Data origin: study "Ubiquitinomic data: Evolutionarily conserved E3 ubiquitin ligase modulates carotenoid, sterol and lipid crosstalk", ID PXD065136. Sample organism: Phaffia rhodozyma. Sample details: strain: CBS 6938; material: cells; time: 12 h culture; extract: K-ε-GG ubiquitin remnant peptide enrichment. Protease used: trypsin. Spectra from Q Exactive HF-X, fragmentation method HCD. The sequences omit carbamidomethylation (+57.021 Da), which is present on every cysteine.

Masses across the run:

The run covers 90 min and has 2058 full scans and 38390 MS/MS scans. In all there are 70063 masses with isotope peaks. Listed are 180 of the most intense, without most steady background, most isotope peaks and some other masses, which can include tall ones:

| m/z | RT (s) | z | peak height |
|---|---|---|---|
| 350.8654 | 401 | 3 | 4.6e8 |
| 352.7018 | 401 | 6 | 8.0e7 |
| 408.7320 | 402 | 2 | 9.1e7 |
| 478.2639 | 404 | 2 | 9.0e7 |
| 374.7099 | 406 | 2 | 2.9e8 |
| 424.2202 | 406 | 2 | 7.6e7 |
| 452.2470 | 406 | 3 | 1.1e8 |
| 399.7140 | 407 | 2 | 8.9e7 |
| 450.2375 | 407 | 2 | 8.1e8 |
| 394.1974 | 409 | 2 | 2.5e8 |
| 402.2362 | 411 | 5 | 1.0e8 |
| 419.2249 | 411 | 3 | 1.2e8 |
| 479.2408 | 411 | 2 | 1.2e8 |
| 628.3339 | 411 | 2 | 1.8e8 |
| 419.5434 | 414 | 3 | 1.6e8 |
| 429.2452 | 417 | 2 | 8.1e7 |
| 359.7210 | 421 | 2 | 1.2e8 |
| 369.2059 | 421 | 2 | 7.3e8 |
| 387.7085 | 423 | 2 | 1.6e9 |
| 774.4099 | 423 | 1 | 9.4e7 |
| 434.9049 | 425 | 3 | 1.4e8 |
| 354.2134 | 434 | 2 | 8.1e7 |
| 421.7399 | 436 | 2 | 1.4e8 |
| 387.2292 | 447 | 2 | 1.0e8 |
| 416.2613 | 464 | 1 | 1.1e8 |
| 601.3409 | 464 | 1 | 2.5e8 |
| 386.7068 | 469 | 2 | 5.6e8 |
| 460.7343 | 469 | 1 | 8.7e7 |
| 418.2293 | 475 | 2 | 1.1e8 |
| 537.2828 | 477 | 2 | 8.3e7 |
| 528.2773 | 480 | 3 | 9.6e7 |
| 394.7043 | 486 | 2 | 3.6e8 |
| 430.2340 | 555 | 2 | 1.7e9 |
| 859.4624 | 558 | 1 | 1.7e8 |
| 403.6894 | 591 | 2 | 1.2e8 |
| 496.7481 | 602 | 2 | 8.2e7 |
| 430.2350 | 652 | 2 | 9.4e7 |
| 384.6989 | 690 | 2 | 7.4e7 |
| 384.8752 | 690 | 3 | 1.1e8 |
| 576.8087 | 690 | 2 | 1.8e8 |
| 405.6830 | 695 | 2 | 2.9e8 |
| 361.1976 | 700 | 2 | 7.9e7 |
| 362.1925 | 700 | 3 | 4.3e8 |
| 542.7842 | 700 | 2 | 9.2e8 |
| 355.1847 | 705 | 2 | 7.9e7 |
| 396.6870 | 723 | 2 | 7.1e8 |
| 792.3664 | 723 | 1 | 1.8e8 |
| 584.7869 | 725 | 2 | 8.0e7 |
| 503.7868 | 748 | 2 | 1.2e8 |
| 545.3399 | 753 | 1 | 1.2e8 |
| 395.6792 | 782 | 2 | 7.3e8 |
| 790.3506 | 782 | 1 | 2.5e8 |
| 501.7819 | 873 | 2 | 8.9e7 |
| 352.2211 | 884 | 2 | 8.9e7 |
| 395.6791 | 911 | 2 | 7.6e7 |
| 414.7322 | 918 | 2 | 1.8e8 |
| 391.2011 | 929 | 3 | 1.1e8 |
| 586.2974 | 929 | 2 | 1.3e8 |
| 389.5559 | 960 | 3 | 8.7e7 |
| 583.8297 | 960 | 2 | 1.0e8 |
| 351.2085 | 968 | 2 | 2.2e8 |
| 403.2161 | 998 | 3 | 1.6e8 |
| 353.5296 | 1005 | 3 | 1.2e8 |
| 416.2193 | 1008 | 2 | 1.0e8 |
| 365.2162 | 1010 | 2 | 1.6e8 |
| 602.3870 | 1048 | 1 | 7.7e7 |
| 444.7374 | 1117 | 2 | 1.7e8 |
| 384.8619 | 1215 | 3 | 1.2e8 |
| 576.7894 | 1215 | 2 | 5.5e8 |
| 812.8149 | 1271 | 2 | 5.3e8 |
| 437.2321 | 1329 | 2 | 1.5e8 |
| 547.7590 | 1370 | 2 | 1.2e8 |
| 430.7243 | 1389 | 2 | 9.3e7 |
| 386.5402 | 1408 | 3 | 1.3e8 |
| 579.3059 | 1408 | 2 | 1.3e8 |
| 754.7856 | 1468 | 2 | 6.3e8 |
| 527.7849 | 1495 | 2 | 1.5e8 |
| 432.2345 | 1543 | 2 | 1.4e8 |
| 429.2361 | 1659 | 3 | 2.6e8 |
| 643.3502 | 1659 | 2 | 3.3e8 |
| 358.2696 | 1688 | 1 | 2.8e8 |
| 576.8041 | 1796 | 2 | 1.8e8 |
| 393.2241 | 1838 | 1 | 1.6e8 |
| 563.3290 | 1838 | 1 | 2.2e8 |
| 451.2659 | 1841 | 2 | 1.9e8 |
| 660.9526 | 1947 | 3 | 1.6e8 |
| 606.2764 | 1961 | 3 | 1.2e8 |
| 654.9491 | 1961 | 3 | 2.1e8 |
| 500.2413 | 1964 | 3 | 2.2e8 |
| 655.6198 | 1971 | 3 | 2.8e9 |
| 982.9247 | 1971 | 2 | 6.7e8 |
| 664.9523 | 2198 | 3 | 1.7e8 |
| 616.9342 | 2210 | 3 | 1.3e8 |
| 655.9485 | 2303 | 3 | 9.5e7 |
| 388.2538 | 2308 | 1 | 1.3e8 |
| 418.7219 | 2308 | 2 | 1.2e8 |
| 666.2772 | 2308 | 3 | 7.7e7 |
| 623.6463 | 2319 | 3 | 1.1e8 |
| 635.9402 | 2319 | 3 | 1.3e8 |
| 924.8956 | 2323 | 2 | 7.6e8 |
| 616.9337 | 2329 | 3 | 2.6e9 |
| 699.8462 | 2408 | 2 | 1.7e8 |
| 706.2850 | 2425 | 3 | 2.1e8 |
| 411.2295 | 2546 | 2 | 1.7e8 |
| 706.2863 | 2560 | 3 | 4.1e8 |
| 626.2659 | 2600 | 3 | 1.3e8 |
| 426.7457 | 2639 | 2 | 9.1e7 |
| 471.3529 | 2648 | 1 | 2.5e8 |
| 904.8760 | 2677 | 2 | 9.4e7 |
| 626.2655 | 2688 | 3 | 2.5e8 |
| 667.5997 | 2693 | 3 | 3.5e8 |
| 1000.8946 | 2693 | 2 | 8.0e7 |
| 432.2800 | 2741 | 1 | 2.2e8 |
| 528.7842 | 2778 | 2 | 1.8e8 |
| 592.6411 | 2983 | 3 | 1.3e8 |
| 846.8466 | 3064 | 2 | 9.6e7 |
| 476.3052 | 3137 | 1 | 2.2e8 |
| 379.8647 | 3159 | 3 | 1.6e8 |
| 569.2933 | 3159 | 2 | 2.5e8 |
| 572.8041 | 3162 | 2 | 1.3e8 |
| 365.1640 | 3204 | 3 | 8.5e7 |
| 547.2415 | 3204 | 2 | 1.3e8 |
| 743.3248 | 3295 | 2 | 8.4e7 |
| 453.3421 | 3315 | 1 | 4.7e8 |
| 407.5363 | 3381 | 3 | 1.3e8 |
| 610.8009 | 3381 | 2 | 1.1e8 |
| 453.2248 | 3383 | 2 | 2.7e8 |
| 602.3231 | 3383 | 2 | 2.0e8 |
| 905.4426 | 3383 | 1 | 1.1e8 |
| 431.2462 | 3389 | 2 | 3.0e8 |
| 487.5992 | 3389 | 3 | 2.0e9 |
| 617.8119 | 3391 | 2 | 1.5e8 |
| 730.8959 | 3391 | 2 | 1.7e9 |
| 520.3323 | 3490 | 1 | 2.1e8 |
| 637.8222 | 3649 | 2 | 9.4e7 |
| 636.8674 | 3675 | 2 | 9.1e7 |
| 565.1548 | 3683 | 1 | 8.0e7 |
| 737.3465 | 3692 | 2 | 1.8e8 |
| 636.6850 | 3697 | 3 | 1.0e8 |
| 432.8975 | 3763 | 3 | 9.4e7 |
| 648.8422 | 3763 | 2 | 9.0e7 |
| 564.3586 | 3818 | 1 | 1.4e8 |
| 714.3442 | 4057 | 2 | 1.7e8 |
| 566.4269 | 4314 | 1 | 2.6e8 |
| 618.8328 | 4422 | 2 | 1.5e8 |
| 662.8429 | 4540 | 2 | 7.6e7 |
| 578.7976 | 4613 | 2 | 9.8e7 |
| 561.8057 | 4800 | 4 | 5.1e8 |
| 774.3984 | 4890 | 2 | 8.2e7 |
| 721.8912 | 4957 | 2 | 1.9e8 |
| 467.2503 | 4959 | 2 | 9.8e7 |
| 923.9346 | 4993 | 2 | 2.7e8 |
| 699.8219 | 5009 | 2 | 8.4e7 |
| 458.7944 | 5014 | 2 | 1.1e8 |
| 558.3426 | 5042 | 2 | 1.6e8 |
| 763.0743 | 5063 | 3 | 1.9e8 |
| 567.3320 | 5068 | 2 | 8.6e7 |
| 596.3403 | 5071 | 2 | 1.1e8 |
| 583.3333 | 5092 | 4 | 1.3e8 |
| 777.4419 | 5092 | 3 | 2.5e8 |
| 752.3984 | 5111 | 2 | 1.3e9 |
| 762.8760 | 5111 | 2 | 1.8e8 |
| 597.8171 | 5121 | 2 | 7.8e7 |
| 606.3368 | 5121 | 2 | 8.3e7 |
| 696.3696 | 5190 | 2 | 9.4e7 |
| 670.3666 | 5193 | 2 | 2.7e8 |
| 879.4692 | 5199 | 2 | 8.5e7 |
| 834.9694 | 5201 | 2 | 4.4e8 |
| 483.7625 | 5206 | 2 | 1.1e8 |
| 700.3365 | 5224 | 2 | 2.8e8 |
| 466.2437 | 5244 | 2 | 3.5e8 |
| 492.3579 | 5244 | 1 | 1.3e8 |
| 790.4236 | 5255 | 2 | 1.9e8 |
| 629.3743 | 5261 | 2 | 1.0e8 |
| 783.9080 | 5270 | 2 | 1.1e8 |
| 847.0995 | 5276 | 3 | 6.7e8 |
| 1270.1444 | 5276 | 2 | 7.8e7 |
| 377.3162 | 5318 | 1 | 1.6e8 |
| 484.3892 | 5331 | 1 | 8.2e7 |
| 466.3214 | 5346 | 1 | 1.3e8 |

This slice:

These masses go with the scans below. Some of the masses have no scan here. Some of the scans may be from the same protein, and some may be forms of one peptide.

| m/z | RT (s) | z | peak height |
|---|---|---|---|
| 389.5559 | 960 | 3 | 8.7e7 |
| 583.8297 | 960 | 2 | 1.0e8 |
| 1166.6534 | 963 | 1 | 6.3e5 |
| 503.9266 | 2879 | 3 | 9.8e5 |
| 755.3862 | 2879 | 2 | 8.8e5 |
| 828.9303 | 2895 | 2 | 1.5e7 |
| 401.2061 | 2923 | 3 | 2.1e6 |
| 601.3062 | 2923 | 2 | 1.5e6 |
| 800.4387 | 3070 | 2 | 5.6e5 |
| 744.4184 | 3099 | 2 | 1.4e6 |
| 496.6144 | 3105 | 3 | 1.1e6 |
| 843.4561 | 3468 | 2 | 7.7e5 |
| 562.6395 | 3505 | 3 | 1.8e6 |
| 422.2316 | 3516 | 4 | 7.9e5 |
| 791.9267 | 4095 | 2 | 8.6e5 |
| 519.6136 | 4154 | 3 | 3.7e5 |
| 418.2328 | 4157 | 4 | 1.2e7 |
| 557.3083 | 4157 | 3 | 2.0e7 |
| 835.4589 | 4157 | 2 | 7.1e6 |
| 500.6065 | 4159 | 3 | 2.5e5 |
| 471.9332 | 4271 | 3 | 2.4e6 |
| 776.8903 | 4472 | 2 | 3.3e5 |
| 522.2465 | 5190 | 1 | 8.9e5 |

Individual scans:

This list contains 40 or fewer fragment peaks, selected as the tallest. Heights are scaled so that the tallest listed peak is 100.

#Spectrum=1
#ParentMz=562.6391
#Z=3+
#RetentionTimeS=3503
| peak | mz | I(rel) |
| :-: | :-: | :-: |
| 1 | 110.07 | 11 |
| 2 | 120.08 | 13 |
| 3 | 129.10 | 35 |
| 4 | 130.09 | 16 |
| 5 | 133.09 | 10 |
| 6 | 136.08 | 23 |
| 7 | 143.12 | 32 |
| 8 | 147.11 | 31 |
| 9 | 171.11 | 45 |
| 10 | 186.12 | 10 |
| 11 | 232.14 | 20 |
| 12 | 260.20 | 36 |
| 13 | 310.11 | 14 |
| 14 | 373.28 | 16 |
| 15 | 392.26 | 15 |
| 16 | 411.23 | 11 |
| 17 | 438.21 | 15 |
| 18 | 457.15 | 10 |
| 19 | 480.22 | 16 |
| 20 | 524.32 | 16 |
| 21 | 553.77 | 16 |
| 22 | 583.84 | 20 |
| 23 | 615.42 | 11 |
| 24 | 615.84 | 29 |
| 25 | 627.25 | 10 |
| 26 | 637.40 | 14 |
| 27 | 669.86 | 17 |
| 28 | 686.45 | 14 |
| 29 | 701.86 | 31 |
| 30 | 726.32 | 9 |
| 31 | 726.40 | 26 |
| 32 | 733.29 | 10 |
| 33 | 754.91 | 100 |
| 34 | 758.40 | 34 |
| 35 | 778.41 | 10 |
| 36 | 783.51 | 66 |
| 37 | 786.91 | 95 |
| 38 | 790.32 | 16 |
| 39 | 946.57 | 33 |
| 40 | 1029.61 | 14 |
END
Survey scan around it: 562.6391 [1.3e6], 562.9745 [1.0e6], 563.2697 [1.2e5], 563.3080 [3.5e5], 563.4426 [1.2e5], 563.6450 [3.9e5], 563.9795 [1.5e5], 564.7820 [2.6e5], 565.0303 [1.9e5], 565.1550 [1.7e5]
Ion assignments:
147.11 → y1
260.20 → y2
373.28 → y3
615.42 → y4
686.45 → y5
783.51 → y6
392.26 → y6++
946.57 → y7
615.84 → y9++
701.86 → y11++
758.40 → y12++
786.91 → y13++
171.11 → b2
129.10 → y1-H2O
130.09 → y1-NH3
1029.61 → y8-CH4SO
583.84 → y9-CH4SO++
669.86 → y11-CH4SO++
726.40 → y12-CH4SO++
754.91 → y13-CH4SO++
143.12 → a2
310.11 → internal GDH
411.23 → internal PAK[GG]
457.15 → internal GDHM[Oxidation]
524.32 → internal PAK[GG]I
637.40 → internal PAK[GG]IL
110.07 → Imm-H
136.08 → Imm-Y
Putative IDs:
  LGLGDHM[Oxidation]YPAK[GG]ILK (confident, 99%)
From: Plasma membrane ATPase (A0A0F7SPR8, Phaffia rhodozyma)

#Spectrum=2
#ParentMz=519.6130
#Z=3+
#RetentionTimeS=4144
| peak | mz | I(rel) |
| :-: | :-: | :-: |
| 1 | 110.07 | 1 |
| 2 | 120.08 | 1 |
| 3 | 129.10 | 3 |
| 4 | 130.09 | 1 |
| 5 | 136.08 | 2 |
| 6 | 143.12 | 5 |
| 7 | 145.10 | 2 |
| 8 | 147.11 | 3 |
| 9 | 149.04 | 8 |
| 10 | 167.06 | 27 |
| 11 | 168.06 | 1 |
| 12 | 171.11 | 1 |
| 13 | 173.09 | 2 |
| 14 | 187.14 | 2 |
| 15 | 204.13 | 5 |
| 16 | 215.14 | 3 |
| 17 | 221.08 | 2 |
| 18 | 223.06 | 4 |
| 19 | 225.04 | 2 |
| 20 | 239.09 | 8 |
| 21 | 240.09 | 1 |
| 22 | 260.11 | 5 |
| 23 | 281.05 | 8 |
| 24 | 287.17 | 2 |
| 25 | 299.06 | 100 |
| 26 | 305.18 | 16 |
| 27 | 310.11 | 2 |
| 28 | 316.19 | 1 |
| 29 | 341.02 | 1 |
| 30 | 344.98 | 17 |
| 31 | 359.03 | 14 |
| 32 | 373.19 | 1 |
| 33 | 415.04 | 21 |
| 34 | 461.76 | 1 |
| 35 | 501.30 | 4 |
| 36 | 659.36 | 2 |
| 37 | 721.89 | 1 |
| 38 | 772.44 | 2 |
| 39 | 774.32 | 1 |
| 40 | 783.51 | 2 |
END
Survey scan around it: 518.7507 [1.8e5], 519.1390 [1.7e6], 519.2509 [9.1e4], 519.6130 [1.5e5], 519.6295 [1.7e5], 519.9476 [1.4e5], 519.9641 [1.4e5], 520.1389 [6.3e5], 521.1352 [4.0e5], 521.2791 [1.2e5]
Ion assignments:
147.11 → y1
187.14 → y3++
783.51 → y6
171.11 → b2
774.32 → b7
129.10 → y1-H2O
130.09 → y1-NH3
143.12 → a2
110.07 → Imm-H
136.08 → Imm-Y
Putative IDs:
  GLGDHMYPAK[GG]ILK (tentative, 45%)
From: Plasma membrane ATPase (A0A0F7SPR8, Phaffia rhodozyma), if the peptide is right

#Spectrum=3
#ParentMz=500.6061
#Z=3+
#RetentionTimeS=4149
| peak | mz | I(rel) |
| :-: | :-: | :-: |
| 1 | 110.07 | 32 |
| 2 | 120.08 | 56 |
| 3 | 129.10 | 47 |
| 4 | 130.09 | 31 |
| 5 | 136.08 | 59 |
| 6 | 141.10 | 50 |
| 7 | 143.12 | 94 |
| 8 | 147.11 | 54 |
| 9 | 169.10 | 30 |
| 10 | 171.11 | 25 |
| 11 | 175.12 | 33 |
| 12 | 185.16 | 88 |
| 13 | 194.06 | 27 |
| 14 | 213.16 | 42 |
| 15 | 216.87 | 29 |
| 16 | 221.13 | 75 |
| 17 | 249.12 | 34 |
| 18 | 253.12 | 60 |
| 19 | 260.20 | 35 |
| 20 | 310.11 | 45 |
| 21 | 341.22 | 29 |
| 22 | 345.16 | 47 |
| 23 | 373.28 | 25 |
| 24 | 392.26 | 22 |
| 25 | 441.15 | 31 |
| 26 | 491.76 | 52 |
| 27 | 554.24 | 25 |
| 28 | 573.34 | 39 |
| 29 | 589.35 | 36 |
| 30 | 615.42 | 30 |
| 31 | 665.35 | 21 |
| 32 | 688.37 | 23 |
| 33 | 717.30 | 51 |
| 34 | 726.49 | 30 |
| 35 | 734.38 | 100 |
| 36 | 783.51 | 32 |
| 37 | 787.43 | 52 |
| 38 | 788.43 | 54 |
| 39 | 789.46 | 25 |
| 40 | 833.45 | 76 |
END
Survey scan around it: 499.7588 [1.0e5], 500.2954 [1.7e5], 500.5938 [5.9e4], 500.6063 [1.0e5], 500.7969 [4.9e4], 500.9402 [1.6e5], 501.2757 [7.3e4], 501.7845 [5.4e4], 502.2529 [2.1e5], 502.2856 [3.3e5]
Relative to scan 1, the neutral mass is about 186.10 Da lighter. Recurring here: scan 1's b2, y1, y2, y3, y4, y6 and y6++. Moved by the same mass, divided by the ion's charge: scan 1's y12++ to 665.35 (y10++ here).
Ion assignments:
147.11 → y1
260.20 → y2
373.28 → y3
615.42 → y4
783.51 → y6
392.26 → y6++
665.35 → y10++
171.11 → b2
554.24 → b5
717.30 → b6
129.10 → y1-H2O
130.09 → y1-NH3
143.12 → a2
310.11 → internal GDH
441.15 → internal GDHM
110.07 → Imm-H
136.08 → Imm-Y
Putative IDs:
  LGDHMYPAK[GG]ILK (confident, 99%)
From: Plasma membrane ATPase (A0A0F7SPR8, Phaffia rhodozyma)

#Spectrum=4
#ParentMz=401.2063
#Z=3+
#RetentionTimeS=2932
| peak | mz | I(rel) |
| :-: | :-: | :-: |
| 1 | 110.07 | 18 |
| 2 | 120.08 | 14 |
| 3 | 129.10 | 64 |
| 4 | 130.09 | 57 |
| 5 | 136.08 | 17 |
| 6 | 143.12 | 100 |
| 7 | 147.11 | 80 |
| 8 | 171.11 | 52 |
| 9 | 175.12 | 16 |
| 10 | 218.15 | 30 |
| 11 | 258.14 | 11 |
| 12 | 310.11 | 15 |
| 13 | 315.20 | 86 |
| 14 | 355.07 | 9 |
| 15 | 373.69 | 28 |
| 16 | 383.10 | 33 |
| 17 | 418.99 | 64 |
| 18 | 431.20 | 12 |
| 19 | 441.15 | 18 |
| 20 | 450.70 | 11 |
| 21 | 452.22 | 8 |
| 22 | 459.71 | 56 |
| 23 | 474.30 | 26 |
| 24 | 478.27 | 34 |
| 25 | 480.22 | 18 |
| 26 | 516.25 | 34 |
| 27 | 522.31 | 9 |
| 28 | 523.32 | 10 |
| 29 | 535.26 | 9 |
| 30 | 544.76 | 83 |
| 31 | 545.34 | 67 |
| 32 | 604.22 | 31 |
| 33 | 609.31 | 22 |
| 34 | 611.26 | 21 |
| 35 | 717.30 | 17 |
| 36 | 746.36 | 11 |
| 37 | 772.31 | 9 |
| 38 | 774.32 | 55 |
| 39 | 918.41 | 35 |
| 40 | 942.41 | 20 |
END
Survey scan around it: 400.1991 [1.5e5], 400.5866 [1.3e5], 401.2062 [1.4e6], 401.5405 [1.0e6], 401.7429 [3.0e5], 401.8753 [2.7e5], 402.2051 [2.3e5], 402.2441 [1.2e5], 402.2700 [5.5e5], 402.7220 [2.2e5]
Against scan 1, the neutral mass is about 484.30 Da lighter. Shared peaks include that scan's b2 and y1. Moved by the same mass, divided by the ion's charge: that scan's y9++ to 373.69 (y6++ here), y11++ to 459.71 (y8++ here), y12++ to 516.25 (y9++ here), y13++ to 544.76 (y10++ here).
Ion assignments:
147.11 → y1
218.15 → y2
315.20 → y3
478.27 → y4
609.31 → y5
746.36 → y6
373.69 → y6++
431.20 → y7++
918.41 → y8
459.71 → y8++
516.25 → y9++
544.76 → y10++
171.11 → b2
129.10 → y1-H2O
130.09 → y1-NH3
450.70 → y8-H2O++
143.12 → a2
310.11 → internal GDH
441.15 → internal GDHM
110.07 → Imm-H
136.08 → Imm-Y
Putative IDs:
  LGLGDHMYPAK (confident, 99%)
From: Plasma membrane ATPase (A0A0F7SPR8, Phaffia rhodozyma)

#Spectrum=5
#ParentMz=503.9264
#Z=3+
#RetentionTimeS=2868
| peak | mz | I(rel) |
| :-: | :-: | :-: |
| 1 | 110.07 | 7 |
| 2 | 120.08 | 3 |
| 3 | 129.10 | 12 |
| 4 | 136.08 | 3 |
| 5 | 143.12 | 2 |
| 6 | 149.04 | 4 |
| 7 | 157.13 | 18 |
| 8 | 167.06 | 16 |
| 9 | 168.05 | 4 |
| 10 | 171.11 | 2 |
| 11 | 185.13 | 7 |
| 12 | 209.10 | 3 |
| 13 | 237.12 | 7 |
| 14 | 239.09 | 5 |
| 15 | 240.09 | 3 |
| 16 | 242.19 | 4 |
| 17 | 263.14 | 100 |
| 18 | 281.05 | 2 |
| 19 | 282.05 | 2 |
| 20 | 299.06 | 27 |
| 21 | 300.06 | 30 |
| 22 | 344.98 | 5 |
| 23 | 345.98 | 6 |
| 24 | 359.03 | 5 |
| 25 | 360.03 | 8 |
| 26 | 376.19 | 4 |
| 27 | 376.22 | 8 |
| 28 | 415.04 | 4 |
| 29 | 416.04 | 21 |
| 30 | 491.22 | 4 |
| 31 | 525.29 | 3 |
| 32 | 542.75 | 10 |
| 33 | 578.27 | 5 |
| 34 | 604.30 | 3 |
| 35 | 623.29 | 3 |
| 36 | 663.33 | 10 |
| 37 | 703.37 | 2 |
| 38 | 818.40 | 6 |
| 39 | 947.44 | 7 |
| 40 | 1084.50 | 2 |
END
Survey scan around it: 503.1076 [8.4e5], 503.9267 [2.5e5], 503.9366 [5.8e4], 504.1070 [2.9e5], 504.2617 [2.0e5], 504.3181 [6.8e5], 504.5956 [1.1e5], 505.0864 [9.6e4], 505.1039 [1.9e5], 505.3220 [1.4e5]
Ion assignments:
376.19 → y3
491.22 → y4
604.30 → y5
703.37 → y6
818.40 → y7
947.44 → y8
1084.50 → y9
542.75 → y9++
578.27 → y10++
663.33 → y12++
185.13 → b2
157.13 → a2
110.07 → Imm-H
Putative IDs:
  ALAVAHEDVLDNSR (confident, 99%)
From: Plasma membrane ATPase (A0A0F7SPR8, Phaffia rhodozyma)

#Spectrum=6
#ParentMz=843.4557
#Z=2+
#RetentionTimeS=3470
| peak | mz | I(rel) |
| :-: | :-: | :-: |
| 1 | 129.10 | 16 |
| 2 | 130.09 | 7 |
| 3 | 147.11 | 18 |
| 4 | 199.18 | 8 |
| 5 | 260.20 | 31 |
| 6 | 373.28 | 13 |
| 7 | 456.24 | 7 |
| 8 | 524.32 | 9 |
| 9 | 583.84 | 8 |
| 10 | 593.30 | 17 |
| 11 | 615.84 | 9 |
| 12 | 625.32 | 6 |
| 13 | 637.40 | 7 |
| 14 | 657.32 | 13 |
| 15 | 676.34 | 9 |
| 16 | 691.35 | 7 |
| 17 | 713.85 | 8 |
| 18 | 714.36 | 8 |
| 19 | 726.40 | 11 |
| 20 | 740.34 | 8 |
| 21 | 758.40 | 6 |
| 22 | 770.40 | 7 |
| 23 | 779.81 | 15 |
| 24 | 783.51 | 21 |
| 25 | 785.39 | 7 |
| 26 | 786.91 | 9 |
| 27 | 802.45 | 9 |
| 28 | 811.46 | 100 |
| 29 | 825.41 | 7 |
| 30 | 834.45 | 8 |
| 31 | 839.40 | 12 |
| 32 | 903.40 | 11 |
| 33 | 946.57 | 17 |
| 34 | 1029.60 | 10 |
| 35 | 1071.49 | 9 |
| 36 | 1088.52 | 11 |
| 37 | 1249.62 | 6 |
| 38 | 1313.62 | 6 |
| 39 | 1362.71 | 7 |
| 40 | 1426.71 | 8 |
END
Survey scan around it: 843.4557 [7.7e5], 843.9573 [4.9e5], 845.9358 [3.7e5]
Same neutral mass as scan 1, in a different charge state. Shared peaks include scan 1's y1, y2, y3, y6, y7, y9++, y12++ and y13++.
Ion assignments:
147.11 → y1
260.20 → y2
373.28 → y3
783.51 → y6
946.57 → y7
615.84 → y9++
758.40 → y12++
786.91 → y13++
456.24 → b5
593.30 → b6
740.34 → b7
903.40 → b8
1071.49 → b10
1313.62 → b11
657.32 → b11++
1426.71 → b12
713.85 → b12++
770.40 → b13++
129.10 → y1-H2O
130.09 → y1-NH3
1029.60 → y8-CH4SO
583.84 → y9-CH4SO++
726.40 → y12-CH4SO++
676.34 → b7-CH4SO
839.40 → b8-CH4SO
1249.62 → b11-CH4SO
1362.71 → b12-CH4SO
811.46 → precursor-CH4SO++
834.45 → precursor-H2O++
524.32 → internal PAK[GG]I
637.40 → internal PAK[GG]IL
714.36 → b12++ isotope
Putative IDs:
  LGLGDHM[Oxidation]YPAK[GG]ILK (confident, 99%)
From: Plasma membrane ATPase (A0A0F7SPR8, Phaffia rhodozyma)

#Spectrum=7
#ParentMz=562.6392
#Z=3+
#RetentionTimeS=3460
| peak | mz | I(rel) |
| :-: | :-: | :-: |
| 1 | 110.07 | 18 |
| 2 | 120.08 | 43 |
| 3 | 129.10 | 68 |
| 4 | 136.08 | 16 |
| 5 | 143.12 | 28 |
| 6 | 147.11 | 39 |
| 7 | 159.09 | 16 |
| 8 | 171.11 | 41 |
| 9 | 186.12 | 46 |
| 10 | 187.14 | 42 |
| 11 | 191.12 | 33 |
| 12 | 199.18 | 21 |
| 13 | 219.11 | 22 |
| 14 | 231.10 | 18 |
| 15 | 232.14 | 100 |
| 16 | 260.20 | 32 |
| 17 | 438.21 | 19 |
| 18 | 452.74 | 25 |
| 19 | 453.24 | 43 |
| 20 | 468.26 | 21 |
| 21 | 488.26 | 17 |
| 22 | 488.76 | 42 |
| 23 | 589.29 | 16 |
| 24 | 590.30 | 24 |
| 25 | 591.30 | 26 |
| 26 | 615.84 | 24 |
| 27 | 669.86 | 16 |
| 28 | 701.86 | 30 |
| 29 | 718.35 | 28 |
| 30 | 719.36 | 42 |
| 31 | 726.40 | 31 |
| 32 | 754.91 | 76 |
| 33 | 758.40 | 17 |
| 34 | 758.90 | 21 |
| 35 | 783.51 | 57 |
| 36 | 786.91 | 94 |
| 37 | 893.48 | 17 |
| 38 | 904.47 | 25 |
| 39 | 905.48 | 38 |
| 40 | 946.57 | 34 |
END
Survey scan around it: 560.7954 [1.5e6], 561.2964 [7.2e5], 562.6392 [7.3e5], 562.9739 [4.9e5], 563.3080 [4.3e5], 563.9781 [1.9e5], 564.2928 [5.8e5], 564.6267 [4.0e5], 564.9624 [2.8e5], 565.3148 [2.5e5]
The same precursor as scan 1. The peaks in common include that scan's y1, y2, y6, y7, y9++, y11++, y12++ and y13++.
Ion assignments:
147.11 → y1
260.20 → y2
187.14 → y3++
783.51 → y6
946.57 → y7
615.84 → y9++
701.86 → y11++
758.40 → y12++
786.91 → y13++
171.11 → b2
129.10 → y1-H2O
669.86 → y11-CH4SO++
726.40 → y12-CH4SO++
754.91 → y13-CH4SO++
143.12 → a2
110.07 → Imm-H
136.08 → Imm-Y
758.90 → y12++ isotope
Putative IDs:
  LGLGDHM[Oxidation]YPAK[GG]ILK (confident, 99%)
From: Plasma membrane ATPase (A0A0F7SPR8, Phaffia rhodozyma)

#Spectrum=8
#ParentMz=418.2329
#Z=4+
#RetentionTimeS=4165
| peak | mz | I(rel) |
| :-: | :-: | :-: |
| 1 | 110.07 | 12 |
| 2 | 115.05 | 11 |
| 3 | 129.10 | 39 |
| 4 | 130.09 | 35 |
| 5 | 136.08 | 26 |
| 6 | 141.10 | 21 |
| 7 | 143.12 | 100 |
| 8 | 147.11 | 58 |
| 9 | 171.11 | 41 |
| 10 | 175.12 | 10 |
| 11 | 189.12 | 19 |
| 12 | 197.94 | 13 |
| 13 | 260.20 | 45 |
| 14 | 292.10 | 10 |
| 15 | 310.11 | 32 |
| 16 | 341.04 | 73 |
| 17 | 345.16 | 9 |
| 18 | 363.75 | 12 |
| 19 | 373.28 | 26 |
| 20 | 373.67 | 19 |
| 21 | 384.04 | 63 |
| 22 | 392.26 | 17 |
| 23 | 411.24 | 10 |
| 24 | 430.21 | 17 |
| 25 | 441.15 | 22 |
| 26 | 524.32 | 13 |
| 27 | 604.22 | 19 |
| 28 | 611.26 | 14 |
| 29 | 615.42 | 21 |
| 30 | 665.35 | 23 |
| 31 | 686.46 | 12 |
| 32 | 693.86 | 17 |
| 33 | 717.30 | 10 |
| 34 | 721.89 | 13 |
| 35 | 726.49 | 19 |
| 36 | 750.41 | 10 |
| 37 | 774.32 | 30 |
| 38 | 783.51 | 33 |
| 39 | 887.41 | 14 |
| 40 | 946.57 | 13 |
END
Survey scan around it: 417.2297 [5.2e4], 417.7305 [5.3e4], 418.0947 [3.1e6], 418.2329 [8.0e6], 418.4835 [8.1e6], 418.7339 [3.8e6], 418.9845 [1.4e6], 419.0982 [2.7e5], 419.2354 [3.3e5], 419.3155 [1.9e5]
Relative to scan 1, the neutral mass is about 15.99 Da lighter. Shared peaks include that scan's y1, y2, y3, y4, y5, y6, y6++ and y7. Shifted by that mass, divided by the ion's charge: scan 1's y11++ to 693.86, y12++ to 750.41.
Ion assignments:
147.11 → y1
260.20 → y2
373.28 → y3
615.42 → y4
686.46 → y5
783.51 → y6
392.26 → y6++
946.57 → y7
665.35 → y10++
693.86 → y11++
750.41 → y12++
171.11 → b2
887.41 → b8
129.10 → y1-H2O
130.09 → y1-NH3
143.12 → a2
310.11 → internal GDH
411.24 → internal PAK[GG]
441.15 → internal GDHM
524.32 → internal PAK[GG]I
110.07 → Imm-H
136.08 → Imm-Y
Putative IDs:
  LGLGDHMYPAK[GG]ILK (confident, 99%)
From: Plasma membrane ATPase (A0A0F7SPR8, Phaffia rhodozyma)

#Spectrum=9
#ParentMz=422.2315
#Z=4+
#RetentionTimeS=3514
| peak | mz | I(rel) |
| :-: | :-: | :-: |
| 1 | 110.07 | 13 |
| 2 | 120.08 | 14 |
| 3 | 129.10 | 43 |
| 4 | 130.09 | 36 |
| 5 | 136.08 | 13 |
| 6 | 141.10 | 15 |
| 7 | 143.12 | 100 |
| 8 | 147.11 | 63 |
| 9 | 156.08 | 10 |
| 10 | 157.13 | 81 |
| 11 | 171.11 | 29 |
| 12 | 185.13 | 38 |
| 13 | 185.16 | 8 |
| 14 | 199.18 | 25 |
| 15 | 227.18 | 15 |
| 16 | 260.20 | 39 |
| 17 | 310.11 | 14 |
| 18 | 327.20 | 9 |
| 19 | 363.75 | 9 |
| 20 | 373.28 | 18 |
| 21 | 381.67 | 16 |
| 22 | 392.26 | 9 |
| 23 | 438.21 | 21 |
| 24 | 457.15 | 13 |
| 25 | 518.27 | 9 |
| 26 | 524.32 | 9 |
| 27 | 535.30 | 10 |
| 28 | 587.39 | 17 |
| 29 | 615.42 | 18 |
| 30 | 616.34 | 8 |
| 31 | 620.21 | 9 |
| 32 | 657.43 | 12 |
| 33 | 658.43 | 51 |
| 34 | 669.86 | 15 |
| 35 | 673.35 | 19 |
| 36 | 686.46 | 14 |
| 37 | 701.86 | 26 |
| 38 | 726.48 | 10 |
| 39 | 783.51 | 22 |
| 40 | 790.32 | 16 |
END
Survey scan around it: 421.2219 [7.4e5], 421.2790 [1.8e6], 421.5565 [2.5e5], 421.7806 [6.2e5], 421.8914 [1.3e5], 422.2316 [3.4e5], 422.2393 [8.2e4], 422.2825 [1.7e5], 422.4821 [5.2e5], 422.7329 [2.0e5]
Same neutral mass as scan 6, at another charge. Recurring here: scan 6's y1, y2, y3 and y6.
Ion assignments:
147.11 → y1
260.20 → y2
373.28 → y3
615.42 → y4
686.46 → y5
783.51 → y6
392.26 → y6++
673.35 → y10++
701.86 → y11++
171.11 → b2
129.10 → y1-H2O
130.09 → y1-NH3
669.86 → y11-CH4SO++
143.12 → a2
199.18 → internal IL-CO
227.18 → internal IL
310.11 → internal GDH
457.15 → internal GDHM[Oxidation]
524.32 → internal PAK[GG]I
110.07 → Imm-H
136.08 → Imm-Y
Putative IDs:
  LGLGDHM[Oxidation]YPAK[GG]ILK (confident, 99%)
From: Plasma membrane ATPase (A0A0F7SPR8, Phaffia rhodozyma)

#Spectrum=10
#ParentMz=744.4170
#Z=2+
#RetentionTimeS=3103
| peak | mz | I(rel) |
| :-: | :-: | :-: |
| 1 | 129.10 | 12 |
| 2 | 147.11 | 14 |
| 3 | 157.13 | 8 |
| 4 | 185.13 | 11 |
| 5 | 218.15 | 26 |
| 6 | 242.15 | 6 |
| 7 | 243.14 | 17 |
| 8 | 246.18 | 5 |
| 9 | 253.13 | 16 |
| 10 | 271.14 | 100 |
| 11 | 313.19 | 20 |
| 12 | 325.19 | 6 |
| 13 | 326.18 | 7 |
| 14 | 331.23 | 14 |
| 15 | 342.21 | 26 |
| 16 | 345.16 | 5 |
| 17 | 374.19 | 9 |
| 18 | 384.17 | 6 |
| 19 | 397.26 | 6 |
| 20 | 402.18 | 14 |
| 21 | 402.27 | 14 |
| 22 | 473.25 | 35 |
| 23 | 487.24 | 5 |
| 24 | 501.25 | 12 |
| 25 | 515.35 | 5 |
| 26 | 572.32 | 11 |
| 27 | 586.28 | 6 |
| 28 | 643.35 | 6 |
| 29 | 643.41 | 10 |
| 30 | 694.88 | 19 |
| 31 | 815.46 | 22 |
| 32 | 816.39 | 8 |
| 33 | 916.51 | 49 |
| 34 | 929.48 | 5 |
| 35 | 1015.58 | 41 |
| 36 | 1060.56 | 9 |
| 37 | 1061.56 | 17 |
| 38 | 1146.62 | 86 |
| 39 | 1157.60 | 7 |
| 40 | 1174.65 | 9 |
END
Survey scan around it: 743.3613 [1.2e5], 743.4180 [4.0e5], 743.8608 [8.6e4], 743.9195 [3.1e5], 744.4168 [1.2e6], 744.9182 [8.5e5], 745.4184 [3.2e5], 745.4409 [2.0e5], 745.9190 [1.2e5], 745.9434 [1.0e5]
Ion assignments:
147.11 → y1
218.15 → y2
331.23 → y3
402.27 → y4
515.35 → y5
643.41 → y6
815.46 → y8
916.51 → y9
1015.58 → y10
1146.62 → y11
694.88 → y12++
342.21 → b2
473.25 → b3
572.32 → b4
487.24 → b8++
1157.60 → b10
129.10 → y1-H2O
325.19 → b2-NH3
157.13 → internal LA-CO
185.13 → internal LA
242.15 → internal QL
313.19 → internal QLA
374.19 → internal K[GG]M
Putative IDs:
  VK[GG]MVTGDQLAIAK (confident, 99%)
From: Plasma membrane ATPase (A0A0F7SPR8, Phaffia rhodozyma)

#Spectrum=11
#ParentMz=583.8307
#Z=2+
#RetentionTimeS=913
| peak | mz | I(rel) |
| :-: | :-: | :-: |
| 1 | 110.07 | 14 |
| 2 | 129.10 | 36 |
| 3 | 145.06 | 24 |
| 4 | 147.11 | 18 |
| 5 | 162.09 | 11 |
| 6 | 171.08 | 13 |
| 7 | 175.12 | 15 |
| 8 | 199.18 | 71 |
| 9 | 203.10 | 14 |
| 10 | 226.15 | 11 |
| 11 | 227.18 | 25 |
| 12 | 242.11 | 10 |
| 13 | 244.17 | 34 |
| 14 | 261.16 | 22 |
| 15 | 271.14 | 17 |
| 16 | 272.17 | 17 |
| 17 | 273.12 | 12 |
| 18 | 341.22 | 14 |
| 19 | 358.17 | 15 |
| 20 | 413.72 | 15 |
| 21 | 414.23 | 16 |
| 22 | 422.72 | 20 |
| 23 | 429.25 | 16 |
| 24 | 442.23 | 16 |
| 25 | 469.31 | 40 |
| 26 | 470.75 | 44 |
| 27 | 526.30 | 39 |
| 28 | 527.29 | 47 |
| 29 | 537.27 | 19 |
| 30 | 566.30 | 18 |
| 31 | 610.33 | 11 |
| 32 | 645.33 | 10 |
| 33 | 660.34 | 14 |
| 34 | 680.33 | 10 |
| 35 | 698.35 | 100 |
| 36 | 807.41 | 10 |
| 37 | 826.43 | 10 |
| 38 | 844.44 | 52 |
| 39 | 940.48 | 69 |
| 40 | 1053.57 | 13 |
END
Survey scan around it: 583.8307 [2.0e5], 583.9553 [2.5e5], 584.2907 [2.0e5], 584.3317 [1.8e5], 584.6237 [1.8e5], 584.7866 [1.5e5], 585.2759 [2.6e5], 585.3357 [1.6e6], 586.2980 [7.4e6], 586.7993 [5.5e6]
Ion assignments:
147.11 → y1
261.16 → y3
429.25 → y5
526.30 → y6
698.35 → y8
940.48 → y9
470.75 → y9++
1053.57 → y10
527.29 → y10++
227.18 → b2
469.31 → b3
129.10 → y1-H2O
566.30 → y7-NH3
680.33 → y8-H2O
199.18 → a2
358.17 → internal K[GG]D
Putative IDs:
  ILK[GG]DGPPAGGK (confident, 99%)
From: Plasma membrane ATPase (A0A0F7SPR8, Phaffia rhodozyma)

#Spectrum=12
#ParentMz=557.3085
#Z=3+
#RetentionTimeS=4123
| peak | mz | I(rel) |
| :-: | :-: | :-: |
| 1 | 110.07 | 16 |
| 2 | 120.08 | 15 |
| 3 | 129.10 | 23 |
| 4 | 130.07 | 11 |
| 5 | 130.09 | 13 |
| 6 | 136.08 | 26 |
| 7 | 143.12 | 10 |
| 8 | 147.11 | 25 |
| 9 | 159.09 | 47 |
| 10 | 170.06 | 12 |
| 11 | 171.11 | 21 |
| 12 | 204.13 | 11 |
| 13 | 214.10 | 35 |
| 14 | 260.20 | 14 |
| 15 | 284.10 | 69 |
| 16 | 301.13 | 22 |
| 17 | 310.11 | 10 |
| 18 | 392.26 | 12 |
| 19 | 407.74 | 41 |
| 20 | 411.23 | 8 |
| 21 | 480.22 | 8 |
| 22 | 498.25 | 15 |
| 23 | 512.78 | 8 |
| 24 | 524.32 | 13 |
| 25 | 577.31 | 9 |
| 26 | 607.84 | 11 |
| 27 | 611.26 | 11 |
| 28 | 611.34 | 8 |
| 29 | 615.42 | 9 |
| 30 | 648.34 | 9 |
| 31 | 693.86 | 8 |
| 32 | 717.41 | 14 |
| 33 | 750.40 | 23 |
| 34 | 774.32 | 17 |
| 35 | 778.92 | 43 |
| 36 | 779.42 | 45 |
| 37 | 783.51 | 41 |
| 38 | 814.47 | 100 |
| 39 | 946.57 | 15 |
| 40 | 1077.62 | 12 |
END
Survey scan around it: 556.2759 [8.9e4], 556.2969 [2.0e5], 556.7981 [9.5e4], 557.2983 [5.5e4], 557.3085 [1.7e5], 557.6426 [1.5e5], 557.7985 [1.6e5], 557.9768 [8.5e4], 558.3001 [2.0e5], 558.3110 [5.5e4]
The same neutral mass as scan 8, at another charge. Recurring here: that scan's y1, y2, y4, y6, y6++, y7, y11++ and y12++.
Ion assignments:
147.11 → y1
260.20 → y2
615.42 → y4
783.51 → y6
392.26 → y6++
946.57 → y7
1077.62 → y8
607.84 → y9++
693.86 → y11++
750.40 → y12++
778.92 → y13++
171.11 → b2
129.10 → y1-H2O
130.09 → y1-NH3
143.12 → a2
310.11 → internal GDH
411.23 → internal PAK[GG]
524.32 → internal PAK[GG]I
110.07 → Imm-H
136.08 → Imm-Y
779.42 → y13++ isotope
Putative IDs:
  LGLGDHMYPAK[GG]ILK (confident, 99%)
From: Plasma membrane ATPase (A0A0F7SPR8, Phaffia rhodozyma)

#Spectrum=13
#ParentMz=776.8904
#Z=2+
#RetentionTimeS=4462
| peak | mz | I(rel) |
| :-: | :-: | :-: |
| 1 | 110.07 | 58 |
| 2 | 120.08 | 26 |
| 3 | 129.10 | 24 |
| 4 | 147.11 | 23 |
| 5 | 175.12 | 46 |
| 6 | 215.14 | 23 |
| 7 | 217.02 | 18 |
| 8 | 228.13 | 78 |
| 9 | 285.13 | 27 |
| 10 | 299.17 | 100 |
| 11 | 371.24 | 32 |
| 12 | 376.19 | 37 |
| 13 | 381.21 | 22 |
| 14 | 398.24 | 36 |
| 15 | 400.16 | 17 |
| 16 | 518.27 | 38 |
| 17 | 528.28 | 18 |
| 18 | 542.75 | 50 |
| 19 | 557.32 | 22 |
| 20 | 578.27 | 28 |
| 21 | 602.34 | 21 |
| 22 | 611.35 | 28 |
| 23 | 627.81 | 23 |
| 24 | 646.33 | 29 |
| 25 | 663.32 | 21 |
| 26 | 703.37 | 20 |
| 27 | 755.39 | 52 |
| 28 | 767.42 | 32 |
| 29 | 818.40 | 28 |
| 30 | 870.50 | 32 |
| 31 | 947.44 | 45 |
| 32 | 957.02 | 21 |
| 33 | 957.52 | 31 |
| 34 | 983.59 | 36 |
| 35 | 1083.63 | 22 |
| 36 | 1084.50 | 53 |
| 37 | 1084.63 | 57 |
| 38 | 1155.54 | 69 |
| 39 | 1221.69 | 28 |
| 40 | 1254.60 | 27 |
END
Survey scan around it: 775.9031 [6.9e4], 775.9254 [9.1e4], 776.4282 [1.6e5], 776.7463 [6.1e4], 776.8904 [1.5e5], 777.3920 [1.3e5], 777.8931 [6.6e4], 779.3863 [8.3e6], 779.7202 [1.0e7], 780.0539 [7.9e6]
Relative to scan 5, this peptide measures about 43.01 Da heavier. Recurring here: scan 5's y3, y6, y7, y8, y9, y9++, y10++ and y12++. Moved by the same mass: that scan's b2 to 228.13.
Ion assignments:
175.12 → y1
376.19 → y3
703.37 → y6
818.40 → y7
947.44 → y8
1084.50 → y9
542.75 → y9++
1155.54 → y10
578.27 → y10++
1254.60 → y11
627.81 → y11++
663.32 → y12++
228.13 → b2
299.17 → b3
398.24 → b4
110.07 → Imm-H
Putative IDs:
  [Carbamyl]-ALAVAHEDVLDNSR (fairly confident, 85%)
From: Plasma membrane ATPase (A0A0F7SPR8, Phaffia rhodozyma)

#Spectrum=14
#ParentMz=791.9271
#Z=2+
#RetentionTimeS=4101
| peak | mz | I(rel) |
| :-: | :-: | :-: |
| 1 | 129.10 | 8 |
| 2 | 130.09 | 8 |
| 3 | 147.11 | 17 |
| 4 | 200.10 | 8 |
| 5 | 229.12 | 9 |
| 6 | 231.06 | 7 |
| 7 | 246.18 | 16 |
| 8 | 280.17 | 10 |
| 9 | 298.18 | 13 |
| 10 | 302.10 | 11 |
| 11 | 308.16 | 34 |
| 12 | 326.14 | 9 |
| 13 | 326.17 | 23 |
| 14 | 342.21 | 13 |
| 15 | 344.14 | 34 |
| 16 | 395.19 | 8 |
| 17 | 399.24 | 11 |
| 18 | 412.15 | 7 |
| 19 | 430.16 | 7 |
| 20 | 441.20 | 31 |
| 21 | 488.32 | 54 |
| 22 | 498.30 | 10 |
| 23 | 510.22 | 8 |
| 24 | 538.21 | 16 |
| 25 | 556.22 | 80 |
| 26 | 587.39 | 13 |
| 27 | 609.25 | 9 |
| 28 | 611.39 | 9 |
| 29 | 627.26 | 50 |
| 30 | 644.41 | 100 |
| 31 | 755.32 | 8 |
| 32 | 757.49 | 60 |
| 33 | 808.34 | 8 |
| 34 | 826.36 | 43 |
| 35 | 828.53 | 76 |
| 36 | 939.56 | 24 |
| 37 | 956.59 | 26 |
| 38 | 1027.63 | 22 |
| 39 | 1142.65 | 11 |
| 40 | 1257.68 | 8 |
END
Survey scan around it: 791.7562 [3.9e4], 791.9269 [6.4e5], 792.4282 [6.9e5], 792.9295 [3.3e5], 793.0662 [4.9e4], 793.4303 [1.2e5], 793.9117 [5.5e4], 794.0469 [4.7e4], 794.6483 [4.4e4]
Ion assignments:
147.11 → y1
246.18 → y2
488.32 → y3
587.39 → y4
644.41 → y5
757.49 → y6
828.53 → y7
956.59 → y8
1027.63 → y9
1142.65 → y10
1257.68 → y11
326.17 → b3
441.20 → b4
556.22 → b5
627.26 → b6
755.32 → b7
826.36 → b8
129.10 → y1-H2O
130.09 → y1-NH3
939.56 → y8-NH3
308.16 → b3-H2O
538.21 → b5-H2O
609.25 → b6-H2O
808.34 → b8-H2O
298.18 → a3
200.10 → internal AQ
229.12 → internal ID
231.06 → internal DD
302.10 → internal DDA
342.21 → internal VK[GG]
344.14 → internal IDD
399.24 → internal GVK[GG]
430.16 → internal DDAQ
498.30 → internal GVK[GG]V
Putative IDs:
  [Gln->pyro-Glu]-QTIDDAQALGVK[GG]VK (confident, 99%)
From: Plasma membrane ATPase (A0A0F7SPR8, Phaffia rhodozyma)

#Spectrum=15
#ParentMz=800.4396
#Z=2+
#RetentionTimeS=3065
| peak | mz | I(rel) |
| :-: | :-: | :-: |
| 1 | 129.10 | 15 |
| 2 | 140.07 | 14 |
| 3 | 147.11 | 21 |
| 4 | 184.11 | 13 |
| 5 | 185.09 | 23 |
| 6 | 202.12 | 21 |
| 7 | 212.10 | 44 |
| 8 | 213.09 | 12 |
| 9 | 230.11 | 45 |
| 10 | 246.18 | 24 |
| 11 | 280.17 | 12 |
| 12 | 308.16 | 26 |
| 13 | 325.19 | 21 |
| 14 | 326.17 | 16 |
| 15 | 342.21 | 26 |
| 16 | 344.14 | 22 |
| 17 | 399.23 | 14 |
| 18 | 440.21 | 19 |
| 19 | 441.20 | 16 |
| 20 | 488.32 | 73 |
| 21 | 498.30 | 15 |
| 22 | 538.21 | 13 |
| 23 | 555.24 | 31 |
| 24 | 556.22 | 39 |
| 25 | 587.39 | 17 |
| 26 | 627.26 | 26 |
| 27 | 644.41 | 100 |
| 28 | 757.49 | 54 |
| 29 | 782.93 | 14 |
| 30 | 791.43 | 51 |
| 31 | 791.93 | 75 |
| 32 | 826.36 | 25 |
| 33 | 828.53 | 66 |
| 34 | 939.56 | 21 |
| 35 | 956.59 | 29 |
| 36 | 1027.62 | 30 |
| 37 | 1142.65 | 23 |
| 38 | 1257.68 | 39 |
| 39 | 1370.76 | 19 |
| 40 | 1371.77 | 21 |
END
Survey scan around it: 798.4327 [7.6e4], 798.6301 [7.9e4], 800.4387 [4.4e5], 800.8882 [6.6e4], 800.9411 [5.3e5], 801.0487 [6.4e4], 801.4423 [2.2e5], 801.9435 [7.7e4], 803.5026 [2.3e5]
Relative to scan 14, the neutral mass is about 17.03 Da heavier. The peaks in common include scan 14's y4, y5, y6, y7, y8, y9, y10 and y11.
Ion assignments:
147.11 → y1
246.18 → y2
488.32 → y3
587.39 → y4
644.41 → y5
757.49 → y6
828.53 → y7
956.59 → y8
1027.62 → y9
1142.65 → y10
1257.68 → y11
1370.76 → y12
230.11 → b2
129.10 → y1-H2O
939.56 → y8-NH3
212.10 → b2-H2O
213.09 → b2-NH3
325.19 → b3-H2O
326.17 → b3-NH3
440.21 → b4-H2O
441.20 → b4-NH3
555.24 → b5-H2O
556.22 → b5-NH3
627.26 → b6-NH3
826.36 → b8-NH3
202.12 → a2
791.43 → precursor-H2O++
342.21 → internal VK[GG]
344.14 → internal IDD
399.23 → internal GVK[GG]
498.30 → internal GVK[GG]V
791.93 → precursor-H2O++ isotope
1371.77 → y12 isotope
Putative IDs:
  QTIDDAQALGVK[GG]VK (confident, 99%)
From: Plasma membrane ATPase (A0A0F7SPR8, Phaffia rhodozyma)

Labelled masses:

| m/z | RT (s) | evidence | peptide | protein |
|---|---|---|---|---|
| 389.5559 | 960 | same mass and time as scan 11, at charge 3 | ILK[GG]DGPPAGGK | Plasma membrane ATPase (A0A0F7SPR8) |
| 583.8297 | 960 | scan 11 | ILK[GG]DGPPAGGK | Plasma membrane ATPase (A0A0F7SPR8) |
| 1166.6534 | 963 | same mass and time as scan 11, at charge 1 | ILK[GG]DGPPAGGK | Plasma membrane ATPase (A0A0F7SPR8) |
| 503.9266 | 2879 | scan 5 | ALAVAHEDVLDNSR | Plasma membrane ATPase (A0A0F7SPR8) |
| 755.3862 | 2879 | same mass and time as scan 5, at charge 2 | ALAVAHEDVLDNSR | Plasma membrane ATPase (A0A0F7SPR8) |
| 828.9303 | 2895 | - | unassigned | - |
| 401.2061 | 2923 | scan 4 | LGLGDHMYPAK | Plasma membrane ATPase (A0A0F7SPR8) |
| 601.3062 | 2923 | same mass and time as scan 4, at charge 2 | LGLGDHMYPAK | Plasma membrane ATPase (A0A0F7SPR8) |
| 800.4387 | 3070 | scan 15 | QTIDDAQALGVK[GG]VK | Plasma membrane ATPase (A0A0F7SPR8) |
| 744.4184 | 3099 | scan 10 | VK[GG]MVTGDQLAIAK | Plasma membrane ATPase (A0A0F7SPR8) |
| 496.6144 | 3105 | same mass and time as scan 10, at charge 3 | VK[GG]MVTGDQLAIAK | Plasma membrane ATPase (A0A0F7SPR8) |
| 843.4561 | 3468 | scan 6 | LGLGDHM[Oxidation]YPAK[GG]ILK | Plasma membrane ATPase (A0A0F7SPR8) |
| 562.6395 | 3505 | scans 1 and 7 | LGLGDHM[Oxidation]YPAK[GG]ILK | Plasma membrane ATPase (A0A0F7SPR8) |
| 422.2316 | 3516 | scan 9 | LGLGDHM[Oxidation]YPAK[GG]ILK | Plasma membrane ATPase (A0A0F7SPR8) |
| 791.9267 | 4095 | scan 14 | [Gln->pyro-Glu]-QTIDDAQALGVK[GG]VK | Plasma membrane ATPase (A0A0F7SPR8) |
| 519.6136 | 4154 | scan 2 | GLGDHMYPAK[GG]ILK (only a guess) | Plasma membrane ATPase (A0A0F7SPR8), if the peptide is right |
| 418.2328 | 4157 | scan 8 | LGLGDHMYPAK[GG]ILK | Plasma membrane ATPase (A0A0F7SPR8) |
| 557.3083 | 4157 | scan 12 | LGLGDHMYPAK[GG]ILK | Plasma membrane ATPase (A0A0F7SPR8) |
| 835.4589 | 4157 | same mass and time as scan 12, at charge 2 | LGLGDHMYPAK[GG]ILK | Plasma membrane ATPase (A0A0F7SPR8) |
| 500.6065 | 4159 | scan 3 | LGDHMYPAK[GG]ILK | Plasma membrane ATPase (A0A0F7SPR8) |
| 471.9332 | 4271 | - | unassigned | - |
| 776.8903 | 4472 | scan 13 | [Carbamyl]-ALAVAHEDVLDNSR | Plasma membrane ATPase (A0A0F7SPR8) |
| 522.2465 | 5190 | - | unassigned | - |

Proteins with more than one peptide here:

- Scans 1, 3, 4, 5, 6, 7, 8, 9, 10, 11, 12, 13, 14 and 15: 7 peptides of Plasma membrane ATPase (A0A0F7SPR8, Phaffia rhodozyma). These scans cover residues 506-519, 546-570 and 576-597 of its 981 residues. Scan 2 may belong here too.